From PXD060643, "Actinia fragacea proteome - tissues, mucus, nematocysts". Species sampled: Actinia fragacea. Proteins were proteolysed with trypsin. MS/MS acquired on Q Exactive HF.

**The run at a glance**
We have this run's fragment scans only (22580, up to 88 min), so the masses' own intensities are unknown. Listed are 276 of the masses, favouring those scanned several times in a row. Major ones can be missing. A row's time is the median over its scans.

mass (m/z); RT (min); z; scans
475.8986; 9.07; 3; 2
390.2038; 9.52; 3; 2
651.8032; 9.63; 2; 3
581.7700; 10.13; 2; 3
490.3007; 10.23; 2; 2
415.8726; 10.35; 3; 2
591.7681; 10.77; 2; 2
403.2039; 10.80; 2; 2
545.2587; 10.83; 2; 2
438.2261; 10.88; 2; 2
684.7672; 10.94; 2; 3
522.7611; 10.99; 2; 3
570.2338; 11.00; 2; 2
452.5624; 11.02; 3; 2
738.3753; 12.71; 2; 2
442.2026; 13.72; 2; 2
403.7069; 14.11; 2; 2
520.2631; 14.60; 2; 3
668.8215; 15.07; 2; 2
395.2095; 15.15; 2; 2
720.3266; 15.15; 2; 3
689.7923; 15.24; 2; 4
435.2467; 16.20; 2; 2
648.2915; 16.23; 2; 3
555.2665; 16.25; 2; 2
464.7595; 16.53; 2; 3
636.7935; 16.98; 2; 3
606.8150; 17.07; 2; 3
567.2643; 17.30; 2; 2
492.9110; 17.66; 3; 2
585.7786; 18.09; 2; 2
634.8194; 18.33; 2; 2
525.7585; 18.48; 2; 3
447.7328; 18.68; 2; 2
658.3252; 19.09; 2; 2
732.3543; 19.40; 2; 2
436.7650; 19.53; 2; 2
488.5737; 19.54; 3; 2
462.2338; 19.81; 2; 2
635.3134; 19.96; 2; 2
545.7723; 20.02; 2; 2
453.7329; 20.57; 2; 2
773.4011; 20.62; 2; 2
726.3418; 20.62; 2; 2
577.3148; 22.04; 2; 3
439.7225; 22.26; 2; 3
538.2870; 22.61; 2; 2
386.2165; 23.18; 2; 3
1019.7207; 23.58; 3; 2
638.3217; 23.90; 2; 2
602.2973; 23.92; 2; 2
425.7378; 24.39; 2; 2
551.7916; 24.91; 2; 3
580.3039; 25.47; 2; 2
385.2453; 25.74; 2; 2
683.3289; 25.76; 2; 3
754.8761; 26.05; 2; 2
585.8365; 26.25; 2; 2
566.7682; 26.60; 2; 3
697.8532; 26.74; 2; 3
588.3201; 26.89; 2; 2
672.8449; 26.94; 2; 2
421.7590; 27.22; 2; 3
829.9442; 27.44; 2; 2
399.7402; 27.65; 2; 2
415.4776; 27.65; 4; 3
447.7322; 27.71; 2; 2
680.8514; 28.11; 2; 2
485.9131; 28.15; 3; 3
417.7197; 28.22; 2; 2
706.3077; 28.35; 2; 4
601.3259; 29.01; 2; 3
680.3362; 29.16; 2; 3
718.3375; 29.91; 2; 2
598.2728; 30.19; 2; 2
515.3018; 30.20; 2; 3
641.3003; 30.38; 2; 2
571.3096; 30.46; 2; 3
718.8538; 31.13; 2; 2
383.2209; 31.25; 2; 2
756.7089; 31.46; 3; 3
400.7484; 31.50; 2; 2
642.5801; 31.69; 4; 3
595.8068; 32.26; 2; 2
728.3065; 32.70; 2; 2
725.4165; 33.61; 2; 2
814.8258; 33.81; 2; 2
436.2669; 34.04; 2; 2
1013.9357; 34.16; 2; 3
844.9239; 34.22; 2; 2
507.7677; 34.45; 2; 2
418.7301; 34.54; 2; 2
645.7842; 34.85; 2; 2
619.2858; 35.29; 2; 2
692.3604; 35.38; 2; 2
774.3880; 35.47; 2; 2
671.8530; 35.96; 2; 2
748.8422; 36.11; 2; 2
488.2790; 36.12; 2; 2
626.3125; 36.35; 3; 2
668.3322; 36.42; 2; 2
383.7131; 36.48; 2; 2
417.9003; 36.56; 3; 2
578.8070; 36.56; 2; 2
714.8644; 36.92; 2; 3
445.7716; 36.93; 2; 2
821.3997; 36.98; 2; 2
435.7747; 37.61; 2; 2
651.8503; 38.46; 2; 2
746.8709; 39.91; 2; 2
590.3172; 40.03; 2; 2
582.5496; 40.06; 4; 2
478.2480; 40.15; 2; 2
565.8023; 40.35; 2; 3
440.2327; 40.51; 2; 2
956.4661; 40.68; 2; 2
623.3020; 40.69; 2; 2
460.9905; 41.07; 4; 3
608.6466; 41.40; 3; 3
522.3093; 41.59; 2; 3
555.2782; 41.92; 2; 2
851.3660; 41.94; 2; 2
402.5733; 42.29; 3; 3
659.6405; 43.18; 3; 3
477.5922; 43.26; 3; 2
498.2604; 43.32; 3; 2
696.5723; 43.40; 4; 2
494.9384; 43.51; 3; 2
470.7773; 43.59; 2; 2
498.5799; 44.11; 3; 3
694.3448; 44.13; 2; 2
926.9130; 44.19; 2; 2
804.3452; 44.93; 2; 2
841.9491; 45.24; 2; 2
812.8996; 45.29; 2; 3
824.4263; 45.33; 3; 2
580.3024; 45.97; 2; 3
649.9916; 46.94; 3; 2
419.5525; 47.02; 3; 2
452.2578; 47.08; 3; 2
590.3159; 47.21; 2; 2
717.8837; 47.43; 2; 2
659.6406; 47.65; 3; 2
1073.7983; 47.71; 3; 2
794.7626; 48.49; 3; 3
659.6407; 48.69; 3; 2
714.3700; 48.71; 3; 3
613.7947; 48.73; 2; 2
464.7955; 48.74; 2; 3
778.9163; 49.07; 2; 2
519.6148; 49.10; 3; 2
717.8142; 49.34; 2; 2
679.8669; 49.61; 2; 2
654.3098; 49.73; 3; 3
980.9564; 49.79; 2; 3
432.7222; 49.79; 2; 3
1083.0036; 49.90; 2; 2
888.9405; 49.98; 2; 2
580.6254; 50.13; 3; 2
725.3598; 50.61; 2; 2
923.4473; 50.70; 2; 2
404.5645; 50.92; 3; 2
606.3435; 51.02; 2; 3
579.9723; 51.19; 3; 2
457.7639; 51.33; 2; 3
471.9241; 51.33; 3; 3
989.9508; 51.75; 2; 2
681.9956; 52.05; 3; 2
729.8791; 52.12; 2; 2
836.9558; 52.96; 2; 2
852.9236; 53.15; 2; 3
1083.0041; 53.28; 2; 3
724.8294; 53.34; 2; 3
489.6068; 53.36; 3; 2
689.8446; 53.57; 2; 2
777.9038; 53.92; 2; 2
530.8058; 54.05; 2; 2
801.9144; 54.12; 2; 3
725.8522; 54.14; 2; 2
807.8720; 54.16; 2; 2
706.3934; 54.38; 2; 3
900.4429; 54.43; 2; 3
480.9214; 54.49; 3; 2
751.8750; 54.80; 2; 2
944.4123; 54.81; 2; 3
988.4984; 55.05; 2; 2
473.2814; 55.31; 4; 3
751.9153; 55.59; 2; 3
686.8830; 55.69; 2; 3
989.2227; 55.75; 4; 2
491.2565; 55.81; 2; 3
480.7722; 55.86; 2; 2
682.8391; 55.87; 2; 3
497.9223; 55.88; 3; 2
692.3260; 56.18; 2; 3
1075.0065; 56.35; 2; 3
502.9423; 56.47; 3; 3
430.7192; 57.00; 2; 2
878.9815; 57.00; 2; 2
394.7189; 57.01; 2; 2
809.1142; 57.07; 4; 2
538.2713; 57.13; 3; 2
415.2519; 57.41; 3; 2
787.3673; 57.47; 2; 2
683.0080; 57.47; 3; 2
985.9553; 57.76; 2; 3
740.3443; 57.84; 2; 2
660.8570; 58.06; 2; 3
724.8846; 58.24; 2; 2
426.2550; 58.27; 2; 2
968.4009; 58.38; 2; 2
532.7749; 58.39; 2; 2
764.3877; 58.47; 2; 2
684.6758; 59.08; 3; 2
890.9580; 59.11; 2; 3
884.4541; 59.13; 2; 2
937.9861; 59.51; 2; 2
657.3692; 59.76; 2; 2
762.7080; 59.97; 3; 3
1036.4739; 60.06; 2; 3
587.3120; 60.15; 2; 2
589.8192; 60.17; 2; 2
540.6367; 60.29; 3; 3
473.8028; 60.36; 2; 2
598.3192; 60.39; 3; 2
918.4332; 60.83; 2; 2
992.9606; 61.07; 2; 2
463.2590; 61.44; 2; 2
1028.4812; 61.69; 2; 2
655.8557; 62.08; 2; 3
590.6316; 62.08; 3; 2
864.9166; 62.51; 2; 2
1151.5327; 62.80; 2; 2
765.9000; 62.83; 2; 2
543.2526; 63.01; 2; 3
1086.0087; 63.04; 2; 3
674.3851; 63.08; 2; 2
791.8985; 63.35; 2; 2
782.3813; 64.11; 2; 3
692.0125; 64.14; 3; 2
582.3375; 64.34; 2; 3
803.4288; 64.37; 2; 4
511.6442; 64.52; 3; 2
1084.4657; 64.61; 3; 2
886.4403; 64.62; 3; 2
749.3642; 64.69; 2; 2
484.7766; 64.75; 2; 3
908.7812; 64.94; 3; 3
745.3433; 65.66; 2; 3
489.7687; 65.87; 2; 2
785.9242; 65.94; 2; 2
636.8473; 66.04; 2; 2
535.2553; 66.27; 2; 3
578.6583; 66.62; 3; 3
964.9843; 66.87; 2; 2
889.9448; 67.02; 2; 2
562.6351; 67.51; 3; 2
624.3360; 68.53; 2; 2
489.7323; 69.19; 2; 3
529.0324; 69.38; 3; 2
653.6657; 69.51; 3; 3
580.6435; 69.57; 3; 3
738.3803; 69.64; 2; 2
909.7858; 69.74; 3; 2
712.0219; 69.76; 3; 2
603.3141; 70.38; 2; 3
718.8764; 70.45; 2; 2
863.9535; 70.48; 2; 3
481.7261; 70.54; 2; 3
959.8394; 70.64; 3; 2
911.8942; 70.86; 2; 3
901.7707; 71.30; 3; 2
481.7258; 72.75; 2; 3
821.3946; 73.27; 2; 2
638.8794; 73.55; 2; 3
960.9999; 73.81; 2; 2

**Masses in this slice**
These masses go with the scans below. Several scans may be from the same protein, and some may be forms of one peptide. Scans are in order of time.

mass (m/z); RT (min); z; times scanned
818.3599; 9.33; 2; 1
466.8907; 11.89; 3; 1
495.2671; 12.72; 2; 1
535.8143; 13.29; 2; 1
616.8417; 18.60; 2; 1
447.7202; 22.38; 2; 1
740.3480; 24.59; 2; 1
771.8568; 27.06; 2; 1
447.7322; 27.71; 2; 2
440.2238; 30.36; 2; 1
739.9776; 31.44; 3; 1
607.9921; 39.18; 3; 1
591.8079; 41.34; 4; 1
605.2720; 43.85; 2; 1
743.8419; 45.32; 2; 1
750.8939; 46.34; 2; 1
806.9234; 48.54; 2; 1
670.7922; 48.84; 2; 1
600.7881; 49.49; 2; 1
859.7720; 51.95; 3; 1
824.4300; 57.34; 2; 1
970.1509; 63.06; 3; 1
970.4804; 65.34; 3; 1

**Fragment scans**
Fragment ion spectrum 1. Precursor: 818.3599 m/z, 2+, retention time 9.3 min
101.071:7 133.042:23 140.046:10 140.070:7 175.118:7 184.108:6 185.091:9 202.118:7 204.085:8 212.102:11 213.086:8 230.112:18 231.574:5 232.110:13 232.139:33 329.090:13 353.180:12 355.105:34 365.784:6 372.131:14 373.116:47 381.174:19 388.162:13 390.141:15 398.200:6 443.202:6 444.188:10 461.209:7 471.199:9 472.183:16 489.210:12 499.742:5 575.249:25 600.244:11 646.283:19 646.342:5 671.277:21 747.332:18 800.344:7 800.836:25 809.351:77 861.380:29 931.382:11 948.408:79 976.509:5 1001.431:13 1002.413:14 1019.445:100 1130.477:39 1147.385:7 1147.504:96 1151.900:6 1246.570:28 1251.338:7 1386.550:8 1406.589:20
Peptide call: QTC[+57.0215]VQASNTANNDGR
ID confidence: 0.99
Runners-up: -
Identified fragments:
  175.118 y1 +R
  232.139 y2 +G
  461.209 y4 +ND
  575.249 y5 +N
  646.283 y6 +A
  747.332 y7 +T
  861.380 y8 +N
  948.408 y9 +S
  1019.445 y10 +A
  1147.504 y11 +Q
  1246.570 y12 +V
  1406.589 y13 +C[+57.0215]
  230.112 b2 +QT
  390.141 b3 +C[+57.0215]
  489.210 b4 +V
  443.202 y4-H2O
  931.382 y9-NH3
  1001.431 y10-H2O
  1002.413 y10-NH3
  1130.477 y11-NH3
  212.102 b2-H2O
  213.086 b2-NH3
  372.131 b3-H2O
  373.116 b3-NH3
  471.199 b4-H2O
  472.183 b4-NH3
  600.244 b5-NH3
  671.277 b6-NH3
  1386.550 b13-H2O
  101.071 a1
  202.118 a2
  809.351 precursor-H2O^2+
  388.162 internal C[+57.0215]VQ
  133.042 C(cam) immonium

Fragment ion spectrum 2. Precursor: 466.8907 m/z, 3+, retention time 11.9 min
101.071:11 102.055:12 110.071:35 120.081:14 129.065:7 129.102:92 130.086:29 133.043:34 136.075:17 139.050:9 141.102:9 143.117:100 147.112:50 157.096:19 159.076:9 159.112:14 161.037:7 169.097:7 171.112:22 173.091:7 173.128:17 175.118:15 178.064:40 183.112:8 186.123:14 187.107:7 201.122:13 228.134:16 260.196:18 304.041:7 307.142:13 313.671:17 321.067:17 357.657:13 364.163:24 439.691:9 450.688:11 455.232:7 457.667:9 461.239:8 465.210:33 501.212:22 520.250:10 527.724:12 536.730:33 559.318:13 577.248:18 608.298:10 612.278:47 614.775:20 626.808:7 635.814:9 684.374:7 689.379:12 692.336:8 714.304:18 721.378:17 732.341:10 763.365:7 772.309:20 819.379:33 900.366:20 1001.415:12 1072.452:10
Peptide call: GIGVATGEHC[+57.0215]QNR
ID confidence: 0.99
Runners-up: -
Identified fragments:
  175.118 y1 +R
  577.248 y4 +C[+57.0215]QN
  714.304 y5 +H
  357.657 y5^2+
  900.366 y7 +GE
  450.688 y7^2+
  1001.415 y8 +T
  501.212 y8^2+
  1072.452 y9 +A
  536.730 y9^2+
  614.775 y11^2+ +GV
  171.112 b2 +GI
  228.134 b3 +G
  527.724 y9-H2O^2+
  143.117 a2
  101.071 Q immonium
  102.055 E immonium
  110.071 H immonium
  133.043 C(cam) immonium

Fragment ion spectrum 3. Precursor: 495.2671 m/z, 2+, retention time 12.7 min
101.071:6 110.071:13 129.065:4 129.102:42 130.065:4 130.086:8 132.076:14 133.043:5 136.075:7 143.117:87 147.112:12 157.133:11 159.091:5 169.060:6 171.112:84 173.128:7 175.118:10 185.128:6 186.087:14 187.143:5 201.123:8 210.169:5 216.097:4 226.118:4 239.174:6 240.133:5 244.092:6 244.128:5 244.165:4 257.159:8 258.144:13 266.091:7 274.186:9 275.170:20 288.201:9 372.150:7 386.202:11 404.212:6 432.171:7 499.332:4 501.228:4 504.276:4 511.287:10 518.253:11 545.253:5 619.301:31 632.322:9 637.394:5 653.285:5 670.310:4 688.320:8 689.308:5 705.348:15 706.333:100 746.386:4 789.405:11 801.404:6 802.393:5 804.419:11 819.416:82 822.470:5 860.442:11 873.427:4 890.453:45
Peptide call: VALSTNEQK
ID confidence: 0.99
Runners-up: -
Identified fragments:
  147.112 y1 +K
  275.170 y2 +Q
  404.212 y3 +E
  518.253 y4 +N
  619.301 y5 +T
  706.333 y6 +S
  819.416 y7 +L
  890.453 y8 +A
  171.112 b2 +VA
  129.102 y1-H2O
  130.086 y1-NH3
  257.159 y2-H2O
  258.144 y2-NH3
  386.202 y3-H2O
  501.228 y4-NH3
  688.320 y6-H2O
  689.308 y6-NH3
  801.404 y7-H2O
  802.393 y7-NH3
  873.427 y8-NH3
  143.117 a2
  157.133 internal AL-CO
  173.128 internal LS-CO
  185.128 internal AL
  201.123 internal LS
  216.097 internal TN
  244.092 internal NE
  372.150 internal NEQ
  432.171 internal STNE
  101.071 Q immonium

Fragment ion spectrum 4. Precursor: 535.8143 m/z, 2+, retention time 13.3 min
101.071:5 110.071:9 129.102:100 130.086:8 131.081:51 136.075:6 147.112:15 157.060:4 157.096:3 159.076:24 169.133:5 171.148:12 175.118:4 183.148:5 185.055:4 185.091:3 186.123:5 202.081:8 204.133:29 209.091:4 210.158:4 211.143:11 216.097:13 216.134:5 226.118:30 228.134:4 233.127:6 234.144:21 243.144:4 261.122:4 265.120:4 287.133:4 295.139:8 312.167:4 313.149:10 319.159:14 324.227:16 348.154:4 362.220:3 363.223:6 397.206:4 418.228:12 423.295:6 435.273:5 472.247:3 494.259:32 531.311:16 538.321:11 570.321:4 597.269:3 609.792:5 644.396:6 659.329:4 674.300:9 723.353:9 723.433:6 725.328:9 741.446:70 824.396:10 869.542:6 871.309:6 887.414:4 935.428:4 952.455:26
Peptide call: SNKPILVDGK
ID confidence: 0.99
Runners-up: -
Identified fragments:
  147.112 y1 +K
  204.133 y2 +G
  319.159 y3 +D
  418.228 y4 +V
  531.311 y5 +L
  644.396 y6 +I
  741.446 y7 +P
  869.542 y8 +K
  435.273 y8^2+
  202.081 b2 +SN
  129.102 y1-H2O
  130.086 y1-NH3
  186.123 y2-H2O
  723.433 y7-H2O
  362.220 y7-H2O^2+
  185.055 b2-NH3
  312.167 b3-H2O
  313.149 b3-NH3
  324.227 internal PIL
  423.295 internal PILV
  538.321 internal PILVD

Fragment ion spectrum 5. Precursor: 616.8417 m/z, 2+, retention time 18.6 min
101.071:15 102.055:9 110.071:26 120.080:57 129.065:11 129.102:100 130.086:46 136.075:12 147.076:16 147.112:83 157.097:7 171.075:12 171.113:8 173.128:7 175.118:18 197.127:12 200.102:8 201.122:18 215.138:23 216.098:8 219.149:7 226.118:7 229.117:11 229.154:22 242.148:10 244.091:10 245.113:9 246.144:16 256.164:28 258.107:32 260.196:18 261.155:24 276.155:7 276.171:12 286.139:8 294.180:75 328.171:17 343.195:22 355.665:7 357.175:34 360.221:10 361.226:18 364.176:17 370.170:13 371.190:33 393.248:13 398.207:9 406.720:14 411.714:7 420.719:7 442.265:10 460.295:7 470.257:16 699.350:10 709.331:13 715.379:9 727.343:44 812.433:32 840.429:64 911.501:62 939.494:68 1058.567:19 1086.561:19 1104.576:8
Peptide call: GNRPTNSIVFK
ID confidence: 0.98
Runners-up: -
Identified fragments:
  147.112 y1 +K
  294.180 y2 +F
  393.248 y3 +V
  328.171 b3 +GNR
  727.343 b7
  364.176 b7^2+
  840.429 b8 +I
  420.719 b8^2+
  939.494 b9 +V
  1086.561 b10 +F
  129.102 y1-H2O
  130.086 y1-NH3
  276.171 y2-H2O
  709.331 b7-H2O
  355.665 b7-NH3^2+
  411.714 b8-H2O^2+
  699.350 a7
  812.433 a8
  911.501 a9
  1058.567 a10
  120.080 F immonium

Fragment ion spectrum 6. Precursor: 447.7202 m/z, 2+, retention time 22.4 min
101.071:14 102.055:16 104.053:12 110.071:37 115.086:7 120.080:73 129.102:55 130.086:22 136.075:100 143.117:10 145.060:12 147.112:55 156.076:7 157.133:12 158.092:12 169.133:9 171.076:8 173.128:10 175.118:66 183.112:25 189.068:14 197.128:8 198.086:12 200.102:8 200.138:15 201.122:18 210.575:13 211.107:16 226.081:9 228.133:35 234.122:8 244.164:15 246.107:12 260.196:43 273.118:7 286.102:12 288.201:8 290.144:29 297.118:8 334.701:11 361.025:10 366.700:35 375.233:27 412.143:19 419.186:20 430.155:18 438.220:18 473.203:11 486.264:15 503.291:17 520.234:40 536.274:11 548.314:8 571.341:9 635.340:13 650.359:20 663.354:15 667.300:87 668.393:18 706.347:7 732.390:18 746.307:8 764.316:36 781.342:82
Peptide call: INFTEDR
ID confidence: 0.95
Runners-up: -
Identified fragments:
  175.118 y1 +R
  290.144 y2 +D
  419.186 y3 +E
  520.234 y4 +T
  667.300 y5 +F
  781.342 y6 +N
  228.133 b2 +IN
  158.092 y1-NH3
  273.118 y2-NH3
  764.316 y6-NH3
  211.107 b2-NH3
  200.138 a2
  102.055 E immonium
  120.080 F immonium

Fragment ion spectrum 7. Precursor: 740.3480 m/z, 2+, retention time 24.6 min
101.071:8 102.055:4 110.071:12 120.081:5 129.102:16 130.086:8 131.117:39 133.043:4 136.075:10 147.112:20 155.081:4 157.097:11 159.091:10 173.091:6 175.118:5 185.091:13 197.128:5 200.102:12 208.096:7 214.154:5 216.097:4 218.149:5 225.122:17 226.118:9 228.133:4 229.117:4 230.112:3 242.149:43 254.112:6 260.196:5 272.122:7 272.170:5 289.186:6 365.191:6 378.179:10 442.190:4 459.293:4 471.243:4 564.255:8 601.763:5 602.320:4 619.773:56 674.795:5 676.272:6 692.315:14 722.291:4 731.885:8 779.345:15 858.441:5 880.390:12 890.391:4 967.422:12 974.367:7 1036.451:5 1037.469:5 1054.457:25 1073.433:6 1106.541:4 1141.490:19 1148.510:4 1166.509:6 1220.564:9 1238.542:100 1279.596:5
Peptide call: LQPSSSTSGAWC[+57.0215]AK
ID confidence: 0.99
Runners-up: -
Identified fragments:
  147.112 y1 +K
  218.149 y2 +A
  378.179 y3 +C[+57.0215]
  564.255 y4 +W
  692.315 y6 +GA
  779.345 y7 +S
  880.390 y8 +T
  967.422 y9 +S
  1054.457 y10 +S
  1141.490 y11 +S
  1238.542 y12 +P
  619.773 y12^2+
  242.149 b2 +LQ
  129.102 y1-H2O
  130.086 y1-NH3
  1036.451 y10-H2O
  674.795 y13-H2O^2+
  225.122 b2-NH3
  214.154 a2
  157.097 internal PS-CO
  185.091 internal PS
  216.097 internal SGA
  226.118 internal QP
  254.112 internal PSS-H2O
  272.122 internal PSS
  101.071 Q immonium
  133.043 C(cam) immonium
  159.091 W immonium

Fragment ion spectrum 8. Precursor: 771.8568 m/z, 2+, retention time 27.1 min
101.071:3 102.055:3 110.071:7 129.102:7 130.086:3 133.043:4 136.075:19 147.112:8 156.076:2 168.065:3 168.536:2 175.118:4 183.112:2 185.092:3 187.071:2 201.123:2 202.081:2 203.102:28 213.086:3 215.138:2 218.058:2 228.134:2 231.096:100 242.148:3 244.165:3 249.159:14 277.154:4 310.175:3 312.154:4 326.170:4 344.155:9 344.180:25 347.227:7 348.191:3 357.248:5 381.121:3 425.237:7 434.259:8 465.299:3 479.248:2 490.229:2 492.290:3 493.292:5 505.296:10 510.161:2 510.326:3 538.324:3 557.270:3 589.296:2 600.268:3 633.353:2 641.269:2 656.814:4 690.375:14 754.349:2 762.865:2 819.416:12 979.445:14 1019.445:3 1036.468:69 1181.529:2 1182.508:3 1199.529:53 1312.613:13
Peptide call: TEIYGC[+57.0215]EGQASSIK
ID confidence: 0.99
Runners-up: -
Identified fragments:
  147.112 y1 +K
  347.227 y3 +SI
  434.259 y4 +S
  505.296 y5 +A
  633.353 y6 +Q
  690.375 y7 +G
  819.416 y8 +E
  979.445 y9 +C[+57.0215]
  490.229 y9^2+
  1036.468 y10 +G
  1199.529 y11 +Y
  600.268 y11^2+
  1312.613 y12 +I
  656.814 y12^2+
  231.096 b2 +TE
  344.180 b3 +I
  129.102 y1-H2O
  130.086 y1-NH3
  1019.445 y10-NH3
  1181.529 y11-H2O
  1182.508 y11-NH3
  213.086 b2-H2O
  326.170 b3-H2O
  203.102 a2
  183.112 internal SI-H2O
  187.071 internal EG
  201.123 internal SI
  218.058 internal GC[+57.0215]
  249.159 internal IY-CO
  277.154 internal IY
  344.155 internal GQAS
  381.121 internal YGC[+57.0215]
  510.161 internal YGC[+57.0215]E
  101.071 Q immonium
  102.055 E immonium
  133.043 C(cam) immonium
  136.075 Y immonium

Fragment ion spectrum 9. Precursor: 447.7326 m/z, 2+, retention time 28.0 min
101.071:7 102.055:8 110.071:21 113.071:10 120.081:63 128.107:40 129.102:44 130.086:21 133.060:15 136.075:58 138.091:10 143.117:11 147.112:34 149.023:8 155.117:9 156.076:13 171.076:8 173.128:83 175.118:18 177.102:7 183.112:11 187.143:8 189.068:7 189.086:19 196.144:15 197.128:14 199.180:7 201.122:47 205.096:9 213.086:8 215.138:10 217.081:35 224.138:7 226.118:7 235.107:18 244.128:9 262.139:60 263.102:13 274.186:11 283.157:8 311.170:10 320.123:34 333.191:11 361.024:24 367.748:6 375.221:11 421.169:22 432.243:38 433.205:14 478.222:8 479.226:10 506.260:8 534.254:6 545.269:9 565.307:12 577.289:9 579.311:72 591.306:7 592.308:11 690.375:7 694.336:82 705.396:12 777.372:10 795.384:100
Peptide call: VTDFGIDK
ID confidence: 0.99
Runners-up: -
Identified fragments:
  147.112 y1 +K
  262.139 y2 +D
  375.221 y3 +I
  432.243 y4 +G
  579.311 y5 +F
  694.336 y6 +D
  795.384 y7 +T
  201.122 b2 +VT
  129.102 y1-H2O
  130.086 y1-NH3
  244.128 y2-H2O
  777.372 y7-H2O
  183.112 b2-H2O
  173.128 a2
  177.102 internal FG-CO
  189.086 internal TD-CO
  205.096 internal FG
  217.081 internal TD
  235.107 internal DF-CO
  263.102 internal DF
  320.123 internal DFG
  421.169 internal TDFG
  433.205 internal DFGI
  120.081 F immonium

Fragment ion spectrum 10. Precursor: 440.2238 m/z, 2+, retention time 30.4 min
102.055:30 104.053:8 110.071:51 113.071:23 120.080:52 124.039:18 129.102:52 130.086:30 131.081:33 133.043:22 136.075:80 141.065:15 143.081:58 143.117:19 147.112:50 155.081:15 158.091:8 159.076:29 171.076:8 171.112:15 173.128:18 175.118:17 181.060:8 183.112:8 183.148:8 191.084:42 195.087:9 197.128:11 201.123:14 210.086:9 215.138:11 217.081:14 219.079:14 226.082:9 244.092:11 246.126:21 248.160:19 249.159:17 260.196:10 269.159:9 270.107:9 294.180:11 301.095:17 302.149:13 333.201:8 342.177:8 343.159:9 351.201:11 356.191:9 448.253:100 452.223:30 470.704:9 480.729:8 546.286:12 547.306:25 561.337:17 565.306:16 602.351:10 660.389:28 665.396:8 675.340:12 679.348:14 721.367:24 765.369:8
Peptide call: GTC[+57.0215]LPGFK
ID confidence: 0.99
Runners-up: -
Identified fragments:
  147.112 y1 +K
  294.180 y2 +F
  351.201 y3 +G
  448.253 y4 +P
  561.337 y5 +L
  721.367 y6 +C[+57.0215]
  159.076 b2 +GT
  129.102 y1-H2O
  130.086 y1-NH3
  141.065 b2-H2O
  301.095 b3-H2O
  131.081 a2
  302.149 internal PGF
  120.080 F immonium
  133.043 C(cam) immonium

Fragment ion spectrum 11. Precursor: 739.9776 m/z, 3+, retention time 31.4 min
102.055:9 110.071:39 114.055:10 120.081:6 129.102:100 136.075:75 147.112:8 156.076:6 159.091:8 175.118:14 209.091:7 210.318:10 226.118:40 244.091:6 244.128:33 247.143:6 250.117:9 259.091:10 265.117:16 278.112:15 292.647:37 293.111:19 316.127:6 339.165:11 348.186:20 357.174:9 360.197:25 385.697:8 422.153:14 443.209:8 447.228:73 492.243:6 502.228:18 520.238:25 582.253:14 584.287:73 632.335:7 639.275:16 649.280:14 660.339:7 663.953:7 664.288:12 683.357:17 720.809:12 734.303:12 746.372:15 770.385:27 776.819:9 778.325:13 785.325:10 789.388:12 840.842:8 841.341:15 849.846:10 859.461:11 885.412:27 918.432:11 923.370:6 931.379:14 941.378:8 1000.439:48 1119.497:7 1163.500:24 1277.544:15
Peptide call: no peptide assigned

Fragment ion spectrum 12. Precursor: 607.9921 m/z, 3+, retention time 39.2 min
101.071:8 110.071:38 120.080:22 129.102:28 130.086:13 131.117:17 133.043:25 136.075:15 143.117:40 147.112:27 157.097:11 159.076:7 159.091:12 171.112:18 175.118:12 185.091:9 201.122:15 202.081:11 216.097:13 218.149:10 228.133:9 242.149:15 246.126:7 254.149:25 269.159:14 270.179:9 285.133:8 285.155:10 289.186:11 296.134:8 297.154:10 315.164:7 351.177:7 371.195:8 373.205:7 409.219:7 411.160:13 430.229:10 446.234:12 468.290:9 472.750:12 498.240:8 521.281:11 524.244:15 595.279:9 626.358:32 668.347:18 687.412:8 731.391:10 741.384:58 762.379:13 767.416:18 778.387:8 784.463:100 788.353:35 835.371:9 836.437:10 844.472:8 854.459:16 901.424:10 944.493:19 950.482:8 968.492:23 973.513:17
Peptide call: GLNVHFVSNIDGTHIAK
ID confidence: 0.99
Runners-up: -
Identified fragments:
  147.112 y1 +K
  218.149 y2 +A
  468.290 y4 +HI
  626.358 y6 +GT
  741.384 y7 +D
  371.195 y7^2+
  171.112 b2 +GL
  285.155 b3 +N
  521.281 b5 +VH
  668.347 b6 +F
  767.416 b7 +V
  968.492 b9 +SN
  129.102 y1-H2O
  130.086 y1-NH3
  201.122 y2-NH3
  836.437 b8-H2O
  950.482 b9-H2O
  143.117 a2
  296.134 internal GTH
  297.154 internal SNI-H2O
  315.164 internal SNI
  351.177 internal NVH
  409.219 internal GTHI
  411.160 internal DGTH
  498.240 internal NVHF
  110.071 H immonium
  120.080 F immonium

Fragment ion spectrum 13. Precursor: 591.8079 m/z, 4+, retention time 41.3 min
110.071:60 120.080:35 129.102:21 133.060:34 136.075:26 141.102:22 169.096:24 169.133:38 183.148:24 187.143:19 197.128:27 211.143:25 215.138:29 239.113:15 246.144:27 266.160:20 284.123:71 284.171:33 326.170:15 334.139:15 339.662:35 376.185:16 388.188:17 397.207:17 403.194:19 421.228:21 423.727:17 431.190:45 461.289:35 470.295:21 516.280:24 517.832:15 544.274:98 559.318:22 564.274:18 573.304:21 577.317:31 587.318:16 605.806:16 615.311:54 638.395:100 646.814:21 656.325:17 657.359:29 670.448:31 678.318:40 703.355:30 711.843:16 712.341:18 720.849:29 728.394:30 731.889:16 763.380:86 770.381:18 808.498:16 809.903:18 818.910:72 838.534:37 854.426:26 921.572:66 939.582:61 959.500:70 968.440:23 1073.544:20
Peptide call: IPADFLAPVETHNPVGEGVHHK
ID confidence: 0.99
Runners-up: -
Identified fragments:
  284.171 y2 +HK
  421.228 y3 +H
  577.317 y5 +GV
  763.380 y7 +GE
  959.500 y9 +PV
  1073.544 y10 +N
  605.806 y11^2+ +H
  656.325 y12^2+ +T
  720.849 y13^2+ +E
  770.381 y14^2+ +V
  818.910 y15^2+ +P
  854.426 y16^2+ +A
  211.143 b2 +IP
  397.207 b4 +AD
  544.274 b5 +F
  657.359 b6 +L
  728.394 b7 +A
  703.355 b13^2+
  129.102 y1-H2O
  266.160 y2-H2O
  711.843 y13-H2O^2+
  712.341 y13-NH3^2+
  809.903 y15-H2O^2+
  183.148 a2
  516.280 a5
  141.102 internal PA-CO
  169.096 internal PA
  169.133 internal PV-CO
  197.128 internal PV
  239.113 internal TH
  284.123 internal PAD
  326.170 internal PVE
  334.139 internal ADF
  376.185 internal DFL
  431.190 internal PADF
  564.274 internal PVETH
  615.311 internal PADFLA
  678.318 internal PVETHN
  110.071 H immonium
  120.080 F immonium

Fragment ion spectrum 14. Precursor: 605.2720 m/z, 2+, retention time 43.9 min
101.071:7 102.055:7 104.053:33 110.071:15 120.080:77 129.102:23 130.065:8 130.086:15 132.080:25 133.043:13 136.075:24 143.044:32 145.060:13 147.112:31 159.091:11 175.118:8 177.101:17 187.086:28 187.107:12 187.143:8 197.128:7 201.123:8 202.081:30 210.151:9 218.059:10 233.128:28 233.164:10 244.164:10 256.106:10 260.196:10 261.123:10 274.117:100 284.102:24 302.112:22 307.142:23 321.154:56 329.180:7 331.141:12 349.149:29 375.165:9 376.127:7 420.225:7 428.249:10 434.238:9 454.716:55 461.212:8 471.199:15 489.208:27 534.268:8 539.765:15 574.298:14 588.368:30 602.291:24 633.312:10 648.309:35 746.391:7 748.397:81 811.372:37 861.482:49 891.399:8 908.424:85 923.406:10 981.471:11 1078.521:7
Peptide call: DWPYNNLC[+57.0215]K
ID confidence: 0.99
Runners-up: -
Identified fragments:
  147.112 y1 +K
  307.142 y2 +C[+57.0215]
  420.225 y3 +L
  534.268 y4 +N
  648.309 y5 +N
  811.372 y6 +Y
  908.424 y7 +P
  454.716 y7^2+
  302.112 b2 +DW
  129.102 y1-H2O
  130.086 y1-NH3
  891.399 y7-NH3
  284.102 b2-H2O
  274.117 a2
  375.165 internal PYN
  489.208 internal PYNN
  602.291 internal PYNNL
  133.043 C(cam) immonium
  136.075 Y immonium
  159.091 W immonium

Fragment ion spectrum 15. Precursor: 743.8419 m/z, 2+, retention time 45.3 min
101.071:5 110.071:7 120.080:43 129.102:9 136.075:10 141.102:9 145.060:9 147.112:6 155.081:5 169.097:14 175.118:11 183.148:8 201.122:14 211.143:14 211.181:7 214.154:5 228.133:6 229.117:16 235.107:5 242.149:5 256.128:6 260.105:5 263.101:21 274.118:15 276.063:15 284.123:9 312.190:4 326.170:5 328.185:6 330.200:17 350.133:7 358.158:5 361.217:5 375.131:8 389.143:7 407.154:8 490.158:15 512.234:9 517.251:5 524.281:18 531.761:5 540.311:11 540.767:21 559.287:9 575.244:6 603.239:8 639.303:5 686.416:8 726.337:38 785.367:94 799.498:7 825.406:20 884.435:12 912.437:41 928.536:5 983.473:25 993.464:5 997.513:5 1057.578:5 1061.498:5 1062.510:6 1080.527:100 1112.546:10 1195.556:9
Peptide call: DC[+57.0215]VDLVPGNPGMGR
ID confidence: 0.99
Runners-up: -
Identified fragments:
  175.118 y1 +R
  517.251 y5
  785.367 y8 +PGN
  884.435 y9 +V
  997.513 y10 +L
  1112.546 y11 +D
  276.063 b2 +DC[+57.0215]
  375.131 b3 +V
  490.158 b4 +D
  603.239 b5 +L
  575.244 a5
  328.185 internal VDL

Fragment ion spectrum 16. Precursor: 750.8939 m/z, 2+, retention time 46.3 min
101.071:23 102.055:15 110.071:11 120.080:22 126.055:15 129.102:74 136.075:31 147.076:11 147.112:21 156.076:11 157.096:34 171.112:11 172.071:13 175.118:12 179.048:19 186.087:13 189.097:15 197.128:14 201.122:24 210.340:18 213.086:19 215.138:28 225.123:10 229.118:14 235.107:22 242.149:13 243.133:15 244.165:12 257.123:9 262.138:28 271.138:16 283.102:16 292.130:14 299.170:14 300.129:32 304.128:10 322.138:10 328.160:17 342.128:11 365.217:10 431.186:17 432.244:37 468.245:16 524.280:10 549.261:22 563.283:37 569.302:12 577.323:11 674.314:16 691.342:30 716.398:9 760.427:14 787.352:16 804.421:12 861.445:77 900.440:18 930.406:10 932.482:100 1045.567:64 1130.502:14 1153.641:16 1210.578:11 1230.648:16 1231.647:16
Peptide call: GVNGQLAGIQMGIDK
ID confidence: 0.99
Runners-up: -
Identified fragments:
  147.112 y1 +K
  262.138 y2 +D
  432.244 y4 +GI
  563.283 y5 +M
  691.342 y6 +Q
  804.421 y7 +I
  861.445 y8 +G
  932.482 y9 +A
  1045.567 y10 +L
  1230.648 y12 +GQ
  157.096 b2 +GV
  271.138 b3 +N
  328.160 b4 +G
  569.302 b6 +QL
  674.314 y6-NH3
  129.102 a2
  171.112 internal GI
  172.071 internal NG
  186.087 internal GQ
  201.122 internal ID-CO
  229.118 internal ID
  242.149 internal QL
  299.170 internal GQL
  300.129 internal NGQ
  101.071 Q immonium
  1231.647 y12 iso1

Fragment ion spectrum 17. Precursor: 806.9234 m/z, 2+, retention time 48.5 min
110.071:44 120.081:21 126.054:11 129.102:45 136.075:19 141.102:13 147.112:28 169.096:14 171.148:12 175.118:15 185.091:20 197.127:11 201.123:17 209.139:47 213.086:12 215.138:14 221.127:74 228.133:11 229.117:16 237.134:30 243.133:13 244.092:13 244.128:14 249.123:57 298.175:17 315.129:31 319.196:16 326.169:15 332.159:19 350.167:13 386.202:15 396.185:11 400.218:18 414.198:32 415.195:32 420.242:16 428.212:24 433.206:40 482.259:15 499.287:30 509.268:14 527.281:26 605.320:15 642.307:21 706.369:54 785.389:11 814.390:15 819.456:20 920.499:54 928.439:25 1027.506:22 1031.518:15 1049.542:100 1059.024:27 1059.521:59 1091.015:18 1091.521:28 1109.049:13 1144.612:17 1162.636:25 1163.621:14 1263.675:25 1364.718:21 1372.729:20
Peptide call: TFTTIETITNATTAK
ID confidence: 0.99
Runners-up: -
Identified fragments:
  147.112 y1 +K
  319.196 y3 +TA
  420.242 y4 +T
  605.320 y6 +NA
  706.369 y7 +T
  819.456 y8 +I
  920.499 y9 +T
  1049.542 y10 +E
  1162.636 y11 +I
  1263.675 y12 +T
  1364.718 y13 +T
  249.123 b2 +TF
  350.167 b3 +T
  129.102 y1-H2O
  201.123 y2-NH3
  1144.612 y11-H2O
  332.159 b3-H2O
  433.206 b4-H2O
  221.127 a2
  197.127 internal TI-H2O
  215.138 internal TI
  243.133 internal IE
  400.218 internal ITNA
  120.081 F immonium

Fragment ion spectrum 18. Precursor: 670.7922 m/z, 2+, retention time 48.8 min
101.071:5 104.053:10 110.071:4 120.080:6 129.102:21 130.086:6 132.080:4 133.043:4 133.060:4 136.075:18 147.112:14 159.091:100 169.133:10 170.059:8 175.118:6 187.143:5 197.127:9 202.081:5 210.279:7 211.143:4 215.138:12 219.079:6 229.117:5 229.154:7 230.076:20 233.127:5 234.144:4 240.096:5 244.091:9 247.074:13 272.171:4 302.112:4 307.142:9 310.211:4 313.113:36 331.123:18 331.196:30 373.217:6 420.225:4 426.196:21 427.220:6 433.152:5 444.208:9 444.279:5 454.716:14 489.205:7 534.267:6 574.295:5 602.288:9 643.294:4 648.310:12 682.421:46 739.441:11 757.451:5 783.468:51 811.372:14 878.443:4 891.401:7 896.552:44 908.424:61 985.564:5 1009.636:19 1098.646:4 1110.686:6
Relative to scan 14, this peptide measures about 131.04 Da heavier. Recurring here: that scan's y1, y2, y3, y4, y5, y6, y7 and y7^2+. Moved by the same mass: that scan's b2 to 433.152 (b3 here).
Peptide call: MDWPYNNLC[+57.0215]K
ID confidence: 0.99
Runners-up: -
Identified fragments:
  147.112 y1 +K
  307.142 y2 +C[+57.0215]
  420.225 y3 +L
  534.267 y4 +N
  648.310 y5 +N
  811.372 y6 +Y
  908.424 y7 +P
  454.716 y7^2+
  247.074 b2 +MD
  433.152 b3 +W
  129.102 y1-H2O
  130.086 y1-NH3
  891.401 y7-NH3
  219.079 a2
  489.205 internal PYNN
  602.288 internal PYNNL
  104.053 M immonium
  133.043 C(cam) immonium
  136.075 Y immonium
  159.091 W immonium

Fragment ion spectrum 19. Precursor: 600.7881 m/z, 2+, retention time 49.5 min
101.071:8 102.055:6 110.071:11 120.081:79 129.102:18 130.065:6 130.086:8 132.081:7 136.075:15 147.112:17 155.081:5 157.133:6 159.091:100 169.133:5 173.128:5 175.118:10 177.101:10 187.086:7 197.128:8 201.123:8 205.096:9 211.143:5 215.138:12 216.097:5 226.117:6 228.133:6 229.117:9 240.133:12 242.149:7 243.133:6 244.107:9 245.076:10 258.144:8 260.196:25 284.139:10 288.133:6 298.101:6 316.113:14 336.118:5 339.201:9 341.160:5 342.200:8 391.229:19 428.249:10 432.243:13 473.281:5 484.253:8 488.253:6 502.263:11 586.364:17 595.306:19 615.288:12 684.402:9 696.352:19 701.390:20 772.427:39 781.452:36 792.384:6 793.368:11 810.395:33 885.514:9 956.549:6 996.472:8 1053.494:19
Peptide call: FGWNTYGDLK
ID confidence: 0.99
Runners-up: -
Identified fragments:
  147.112 y1 +K
  260.196 y2 +L
  432.243 y4 +GD
  595.306 y5 +Y
  696.352 y6 +T
  810.395 y7 +N
  996.472 y8 +W
  1053.494 y9 +G
  205.096 b2 +FG
  129.102 y1-H2O
  130.086 y1-NH3
  792.384 y7-H2O
  793.368 y7-NH3
  187.086 b2-H2O
  177.101 a2
  201.123 internal DL-CO
  216.097 internal NT
  229.117 internal DL
  244.107 internal GW
  336.118 internal YGD
  120.081 F immonium
  136.075 Y immonium
  159.091 W immonium

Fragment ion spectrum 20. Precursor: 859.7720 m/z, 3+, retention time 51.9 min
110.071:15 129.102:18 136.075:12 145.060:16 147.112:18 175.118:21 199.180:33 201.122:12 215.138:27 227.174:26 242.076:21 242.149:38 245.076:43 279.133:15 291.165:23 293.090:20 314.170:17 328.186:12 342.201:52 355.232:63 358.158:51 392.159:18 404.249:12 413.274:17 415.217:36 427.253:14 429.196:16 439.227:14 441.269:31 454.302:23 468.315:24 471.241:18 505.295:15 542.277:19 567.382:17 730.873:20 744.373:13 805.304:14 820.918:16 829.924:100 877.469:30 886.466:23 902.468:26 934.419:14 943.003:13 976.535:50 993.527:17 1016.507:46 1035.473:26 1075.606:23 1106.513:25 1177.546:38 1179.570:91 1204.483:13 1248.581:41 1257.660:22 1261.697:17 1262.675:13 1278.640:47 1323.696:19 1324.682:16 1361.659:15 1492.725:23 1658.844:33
Peptide call: GSDSSGTTLIPTHGTTNNFALTIGSK
ID confidence: 0.90
Runners-up: -
Identified fragments:
  147.112 y1 +K
  291.165 y3 +GS
  404.249 y4 +I
  505.295 y5 +T
  730.873 y14^2+
  1658.844 y16 +PT
  829.924 y16^2+
  886.466 y17^2+ +I
  943.003 y18^2+ +L
  993.527 y19^2+ +T
  145.060 b2 +GS
  129.102 y1-H2O
  820.918 y16-H2O^2+
  877.469 y17-H2O^2+
  242.076 b3-H2O
  110.071 H immonium

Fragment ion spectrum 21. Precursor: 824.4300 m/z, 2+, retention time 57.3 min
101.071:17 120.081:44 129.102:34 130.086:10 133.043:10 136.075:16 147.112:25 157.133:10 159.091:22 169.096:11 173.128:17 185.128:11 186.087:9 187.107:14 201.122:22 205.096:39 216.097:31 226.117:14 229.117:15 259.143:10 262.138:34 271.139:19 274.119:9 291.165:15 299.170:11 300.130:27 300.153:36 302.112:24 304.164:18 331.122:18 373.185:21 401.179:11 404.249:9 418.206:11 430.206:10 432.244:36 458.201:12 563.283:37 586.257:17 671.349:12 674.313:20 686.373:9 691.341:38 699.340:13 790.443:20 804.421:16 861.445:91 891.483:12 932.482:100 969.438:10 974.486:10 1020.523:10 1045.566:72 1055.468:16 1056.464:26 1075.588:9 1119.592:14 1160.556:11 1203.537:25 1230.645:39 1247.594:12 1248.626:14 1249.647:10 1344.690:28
Compared with scan 16, the neutral mass is about 147.07 Da heavier. Recurring here: scan 16's y4, y5, y6, y7, y8, y9, y10 and y12. Moved by the same mass: that scan's b2 to 304.164 (b3 here), b3 to 418.206 (b4 here).
Peptide call: FGVNGQLAGIQMGIDK
ID confidence: 0.99
Runners-up: -
Identified fragments:
  147.112 y1 +K
  262.138 y2 +D
  432.244 y4 +GI
  563.283 y5 +M
  691.341 y6 +Q
  804.421 y7 +I
  861.445 y8 +G
  932.482 y9 +A
  1045.566 y10 +L
  1230.645 y12 +GQ
  1344.690 y13 +N
  205.096 b2 +FG
  304.164 b3 +V
  418.206 b4 +N
  129.102 y1-H2O
  130.086 y1-NH3
  674.313 y6-NH3
  401.179 b4-NH3
  458.201 b5-NH3
  586.257 b6-NH3
  699.340 b7-NH3
  157.133 internal LA-CO
  185.128 internal LA
  186.087 internal GQ
  201.122 internal ID-CO
  229.117 internal ID
  271.139 internal GVN
  299.170 internal GQL
  300.130 internal NGQ
  430.206 internal GIQM
  101.071 Q immonium
  120.081 F immonium

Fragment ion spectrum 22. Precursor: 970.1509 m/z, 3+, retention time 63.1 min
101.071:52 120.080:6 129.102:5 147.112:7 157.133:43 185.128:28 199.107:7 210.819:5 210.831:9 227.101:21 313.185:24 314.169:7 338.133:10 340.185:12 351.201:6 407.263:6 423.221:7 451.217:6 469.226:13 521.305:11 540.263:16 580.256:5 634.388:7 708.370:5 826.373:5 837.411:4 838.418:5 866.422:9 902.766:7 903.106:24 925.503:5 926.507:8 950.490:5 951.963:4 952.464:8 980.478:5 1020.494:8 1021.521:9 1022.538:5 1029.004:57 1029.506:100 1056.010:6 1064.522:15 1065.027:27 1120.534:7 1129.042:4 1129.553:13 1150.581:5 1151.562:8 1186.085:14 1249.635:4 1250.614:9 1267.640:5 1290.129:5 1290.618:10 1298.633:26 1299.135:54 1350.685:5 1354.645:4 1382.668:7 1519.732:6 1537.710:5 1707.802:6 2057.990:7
Peptide call: AIQPELEAPGPVTSHDC[+57.0215]STNGLINFIK
ID confidence: 0.90
Runners-up: -
Identified fragments:
  147.112 y1 +K
  407.263 y3 +FI
  521.305 y4 +N
  634.388 y5 +I
  951.963 y17^2+
  980.478 y18^2+ +G
  1029.004 y19^2+ +P
  1064.522 y20^2+ +A
  1129.042 y21^2+ +E
  1298.633 y24^2+ +PEL
  185.128 b2 +AI
  313.185 b3 +Q
  129.102 y1-H2O
  1020.494 y19-NH3^2+
  1056.010 y20-NH3^2+
  1120.534 y21-NH3^2+
  1290.129 y24-NH3^2+
  157.133 a2
  314.169 internal LEA
  340.185 internal PEL
  351.201 internal PGPV
  469.226 internal PELE
  540.263 internal PELEA
  101.071 Q immonium
  120.080 F immonium
  952.464 y17^2+ iso1
  1029.506 y19^2+ iso1
  1065.027 y20^2+ iso1
  1299.135 y24^2+ iso1

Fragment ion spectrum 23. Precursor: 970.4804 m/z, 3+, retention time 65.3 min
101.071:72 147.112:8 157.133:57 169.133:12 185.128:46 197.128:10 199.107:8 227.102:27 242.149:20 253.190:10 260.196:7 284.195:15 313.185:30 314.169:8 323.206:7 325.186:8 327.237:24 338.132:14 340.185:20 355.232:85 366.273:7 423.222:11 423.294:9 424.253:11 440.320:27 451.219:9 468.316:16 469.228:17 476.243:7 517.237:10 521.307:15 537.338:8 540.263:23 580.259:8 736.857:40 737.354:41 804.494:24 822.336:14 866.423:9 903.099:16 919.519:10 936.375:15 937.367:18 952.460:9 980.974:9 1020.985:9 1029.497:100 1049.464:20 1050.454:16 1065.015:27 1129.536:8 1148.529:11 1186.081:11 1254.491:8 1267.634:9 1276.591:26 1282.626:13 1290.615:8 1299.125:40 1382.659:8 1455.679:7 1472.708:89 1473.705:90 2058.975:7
Relative to scan 22, this peptide measures about 0.99 Da heavier. Recurring here: scan 22's b2, b3, y1 and y4. Shifted by that mass, divided by the ion's charge: that scan's y17^2+ to 952.460, y18^2+ to 980.974, y19^2+ to 1029.497, y20^2+ to 1065.015, y21^2+ to 1129.536.
Peptide call: AIQPELEAPGPVTSHDC[+57.0215]STN[+0.9840]GLINFIK
ID confidence: 0.99
Runners-up: -
Identified fragments:
  147.112 y1 +K
  260.196 y2 +I
  521.307 y4 +NF
  804.494 y7 +GLI
  919.519 y8 +N[+0.9840]
  1267.634 y11 +C[+57.0215]ST
  1382.659 y12 +D
  952.460 y17^2+
  980.974 y18^2+ +G
  1029.497 y19^2+ +P
  1065.015 y20^2+ +A
  1129.536 y21^2+ +E
  1186.081 y22^2+ +L
  1299.125 y24^2+ +PE
  866.423 y24^3+
  185.128 b2 +AI
  313.185 b3 +Q
  1020.985 y19-NH3^2+
  1290.615 y24-NH3^2+
  157.133 a2
  284.195 internal GLI
  314.169 internal LEA
  340.185 internal PEL
  469.228 internal PELE
  540.263 internal PELEA
  101.071 Q immonium

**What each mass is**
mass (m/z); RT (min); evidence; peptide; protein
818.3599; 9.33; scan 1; QTC[+57.0215]VQASNTANNDGR; Uncharacterized protein LOC116296722 (A0A6P8HZ03)
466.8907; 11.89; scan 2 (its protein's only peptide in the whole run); GIGVATGEHC[+57.0215]QNR; Mitochondrial enolase superfamily member 1 (A0A6P8HXY0) (rests on one peptide)
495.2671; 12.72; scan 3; VALSTNEQK; Glucose-6-phosphate isomerase (A0A6P8HIW4)
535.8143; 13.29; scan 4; SNKPILVDGK; Glucose-6-phosphate isomerase (A0A6P8HIW4)
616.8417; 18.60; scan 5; GNRPTNSIVFK; Glucose-6-phosphate isomerase (A0A6P8HIW4)
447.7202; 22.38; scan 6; INFTEDR; Glucose-6-phosphate isomerase (A0A6P8HIW4)
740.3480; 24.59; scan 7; LQPSSSTSGAWC[+57.0215]AK; Uncharacterized protein LOC116296722 (A0A6P8HZ03)
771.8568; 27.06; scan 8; TEIYGC[+57.0215]EGQASSIK; Uncharacterized protein LOC116296722 (A0A6P8HZ03)
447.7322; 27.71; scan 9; VTDFGIDK; Glucose-6-phosphate isomerase (A0A6P8HIW4)
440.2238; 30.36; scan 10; GTC[+57.0215]LPGFK; Uncharacterized protein LOC116296722 (A0A6P8HZ03)
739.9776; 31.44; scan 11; unassigned; -
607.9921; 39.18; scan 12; GLNVHFVSNIDGTHIAK; Glucose-6-phosphate isomerase (A0A6P8HIW4)
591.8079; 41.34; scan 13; IPADFLAPVETHNPVGEGVHHK; Glucose-6-phosphate isomerase (A0A6P8HIW4)
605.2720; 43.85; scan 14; DWPYNNLC[+57.0215]K; Uncharacterized protein LOC116302857 (A0A6P8IM76)
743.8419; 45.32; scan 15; DC[+57.0215]VDLVPGNPGMGR; Uncharacterized protein LOC116296722 (A0A6P8HZ03)
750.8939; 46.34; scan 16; GVNGQLAGIQMGIDK; Uncharacterized protein LOC116302857 (A0A6P8IM76)
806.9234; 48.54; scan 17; TFTTIETITNATTAK; Glucose-6-phosphate isomerase (A0A6P8HIW4)
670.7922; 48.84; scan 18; MDWPYNNLC[+57.0215]K; Uncharacterized protein LOC116302857 (A0A6P8IM76)
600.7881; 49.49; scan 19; FGWNTYGDLK; Uncharacterized protein LOC116302857 (A0A6P8IM76)
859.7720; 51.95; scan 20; GSDSSGTTLIPTHGTTNNFALTIGSK; Uncharacterized protein LOC116296722 (A0A6P8HZ03)
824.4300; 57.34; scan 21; FGVNGQLAGIQMGIDK; Uncharacterized protein LOC116302857 (A0A6P8IM76)
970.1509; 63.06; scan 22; AIQPELEAPGPVTSHDC[+57.0215]STNGLINFIK; Glucose-6-phosphate isomerase (A0A6P8HIW4)
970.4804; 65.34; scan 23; AIQPELEAPGPVTSHDC[+57.0215]STN[+0.9840]GLINFIK; Glucose-6-phosphate isomerase (A0A6P8HIW4)

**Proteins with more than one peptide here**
- Scans 1, 7, 8, 10, 15 and 20: 6 peptides of Uncharacterized protein LOC116296722 (LOC116296722, A0A6P8HZ03, Actinia tenebrosa). These scans cover residues 485-498, 597-610, 918-943, 1780-1793, 1924-1938 and 1967-1974 of its 2756 residues.
- Scans 3, 4, 5, 6, 9, 12, 13, 17, 22 and 23: 9 peptides of Glucose-6-phosphate isomerase (LOC116289815, A0A6P8HIW4, Actinia tenebrosa). These scans cover residues 102-108, 119-128, 190-206, 224-238, 256-272, 414-435, 482-492 and 536-562 of its 565 residues.
- Scans 14, 16, 18, 19 and 21: 5 peptides of Uncharacterized protein LOC116302857 (LOC116302857, A0A6P8IM76, Actinia tenebrosa). These scans cover residues 81-96, 205-214 and 252-261 of its 265 residues.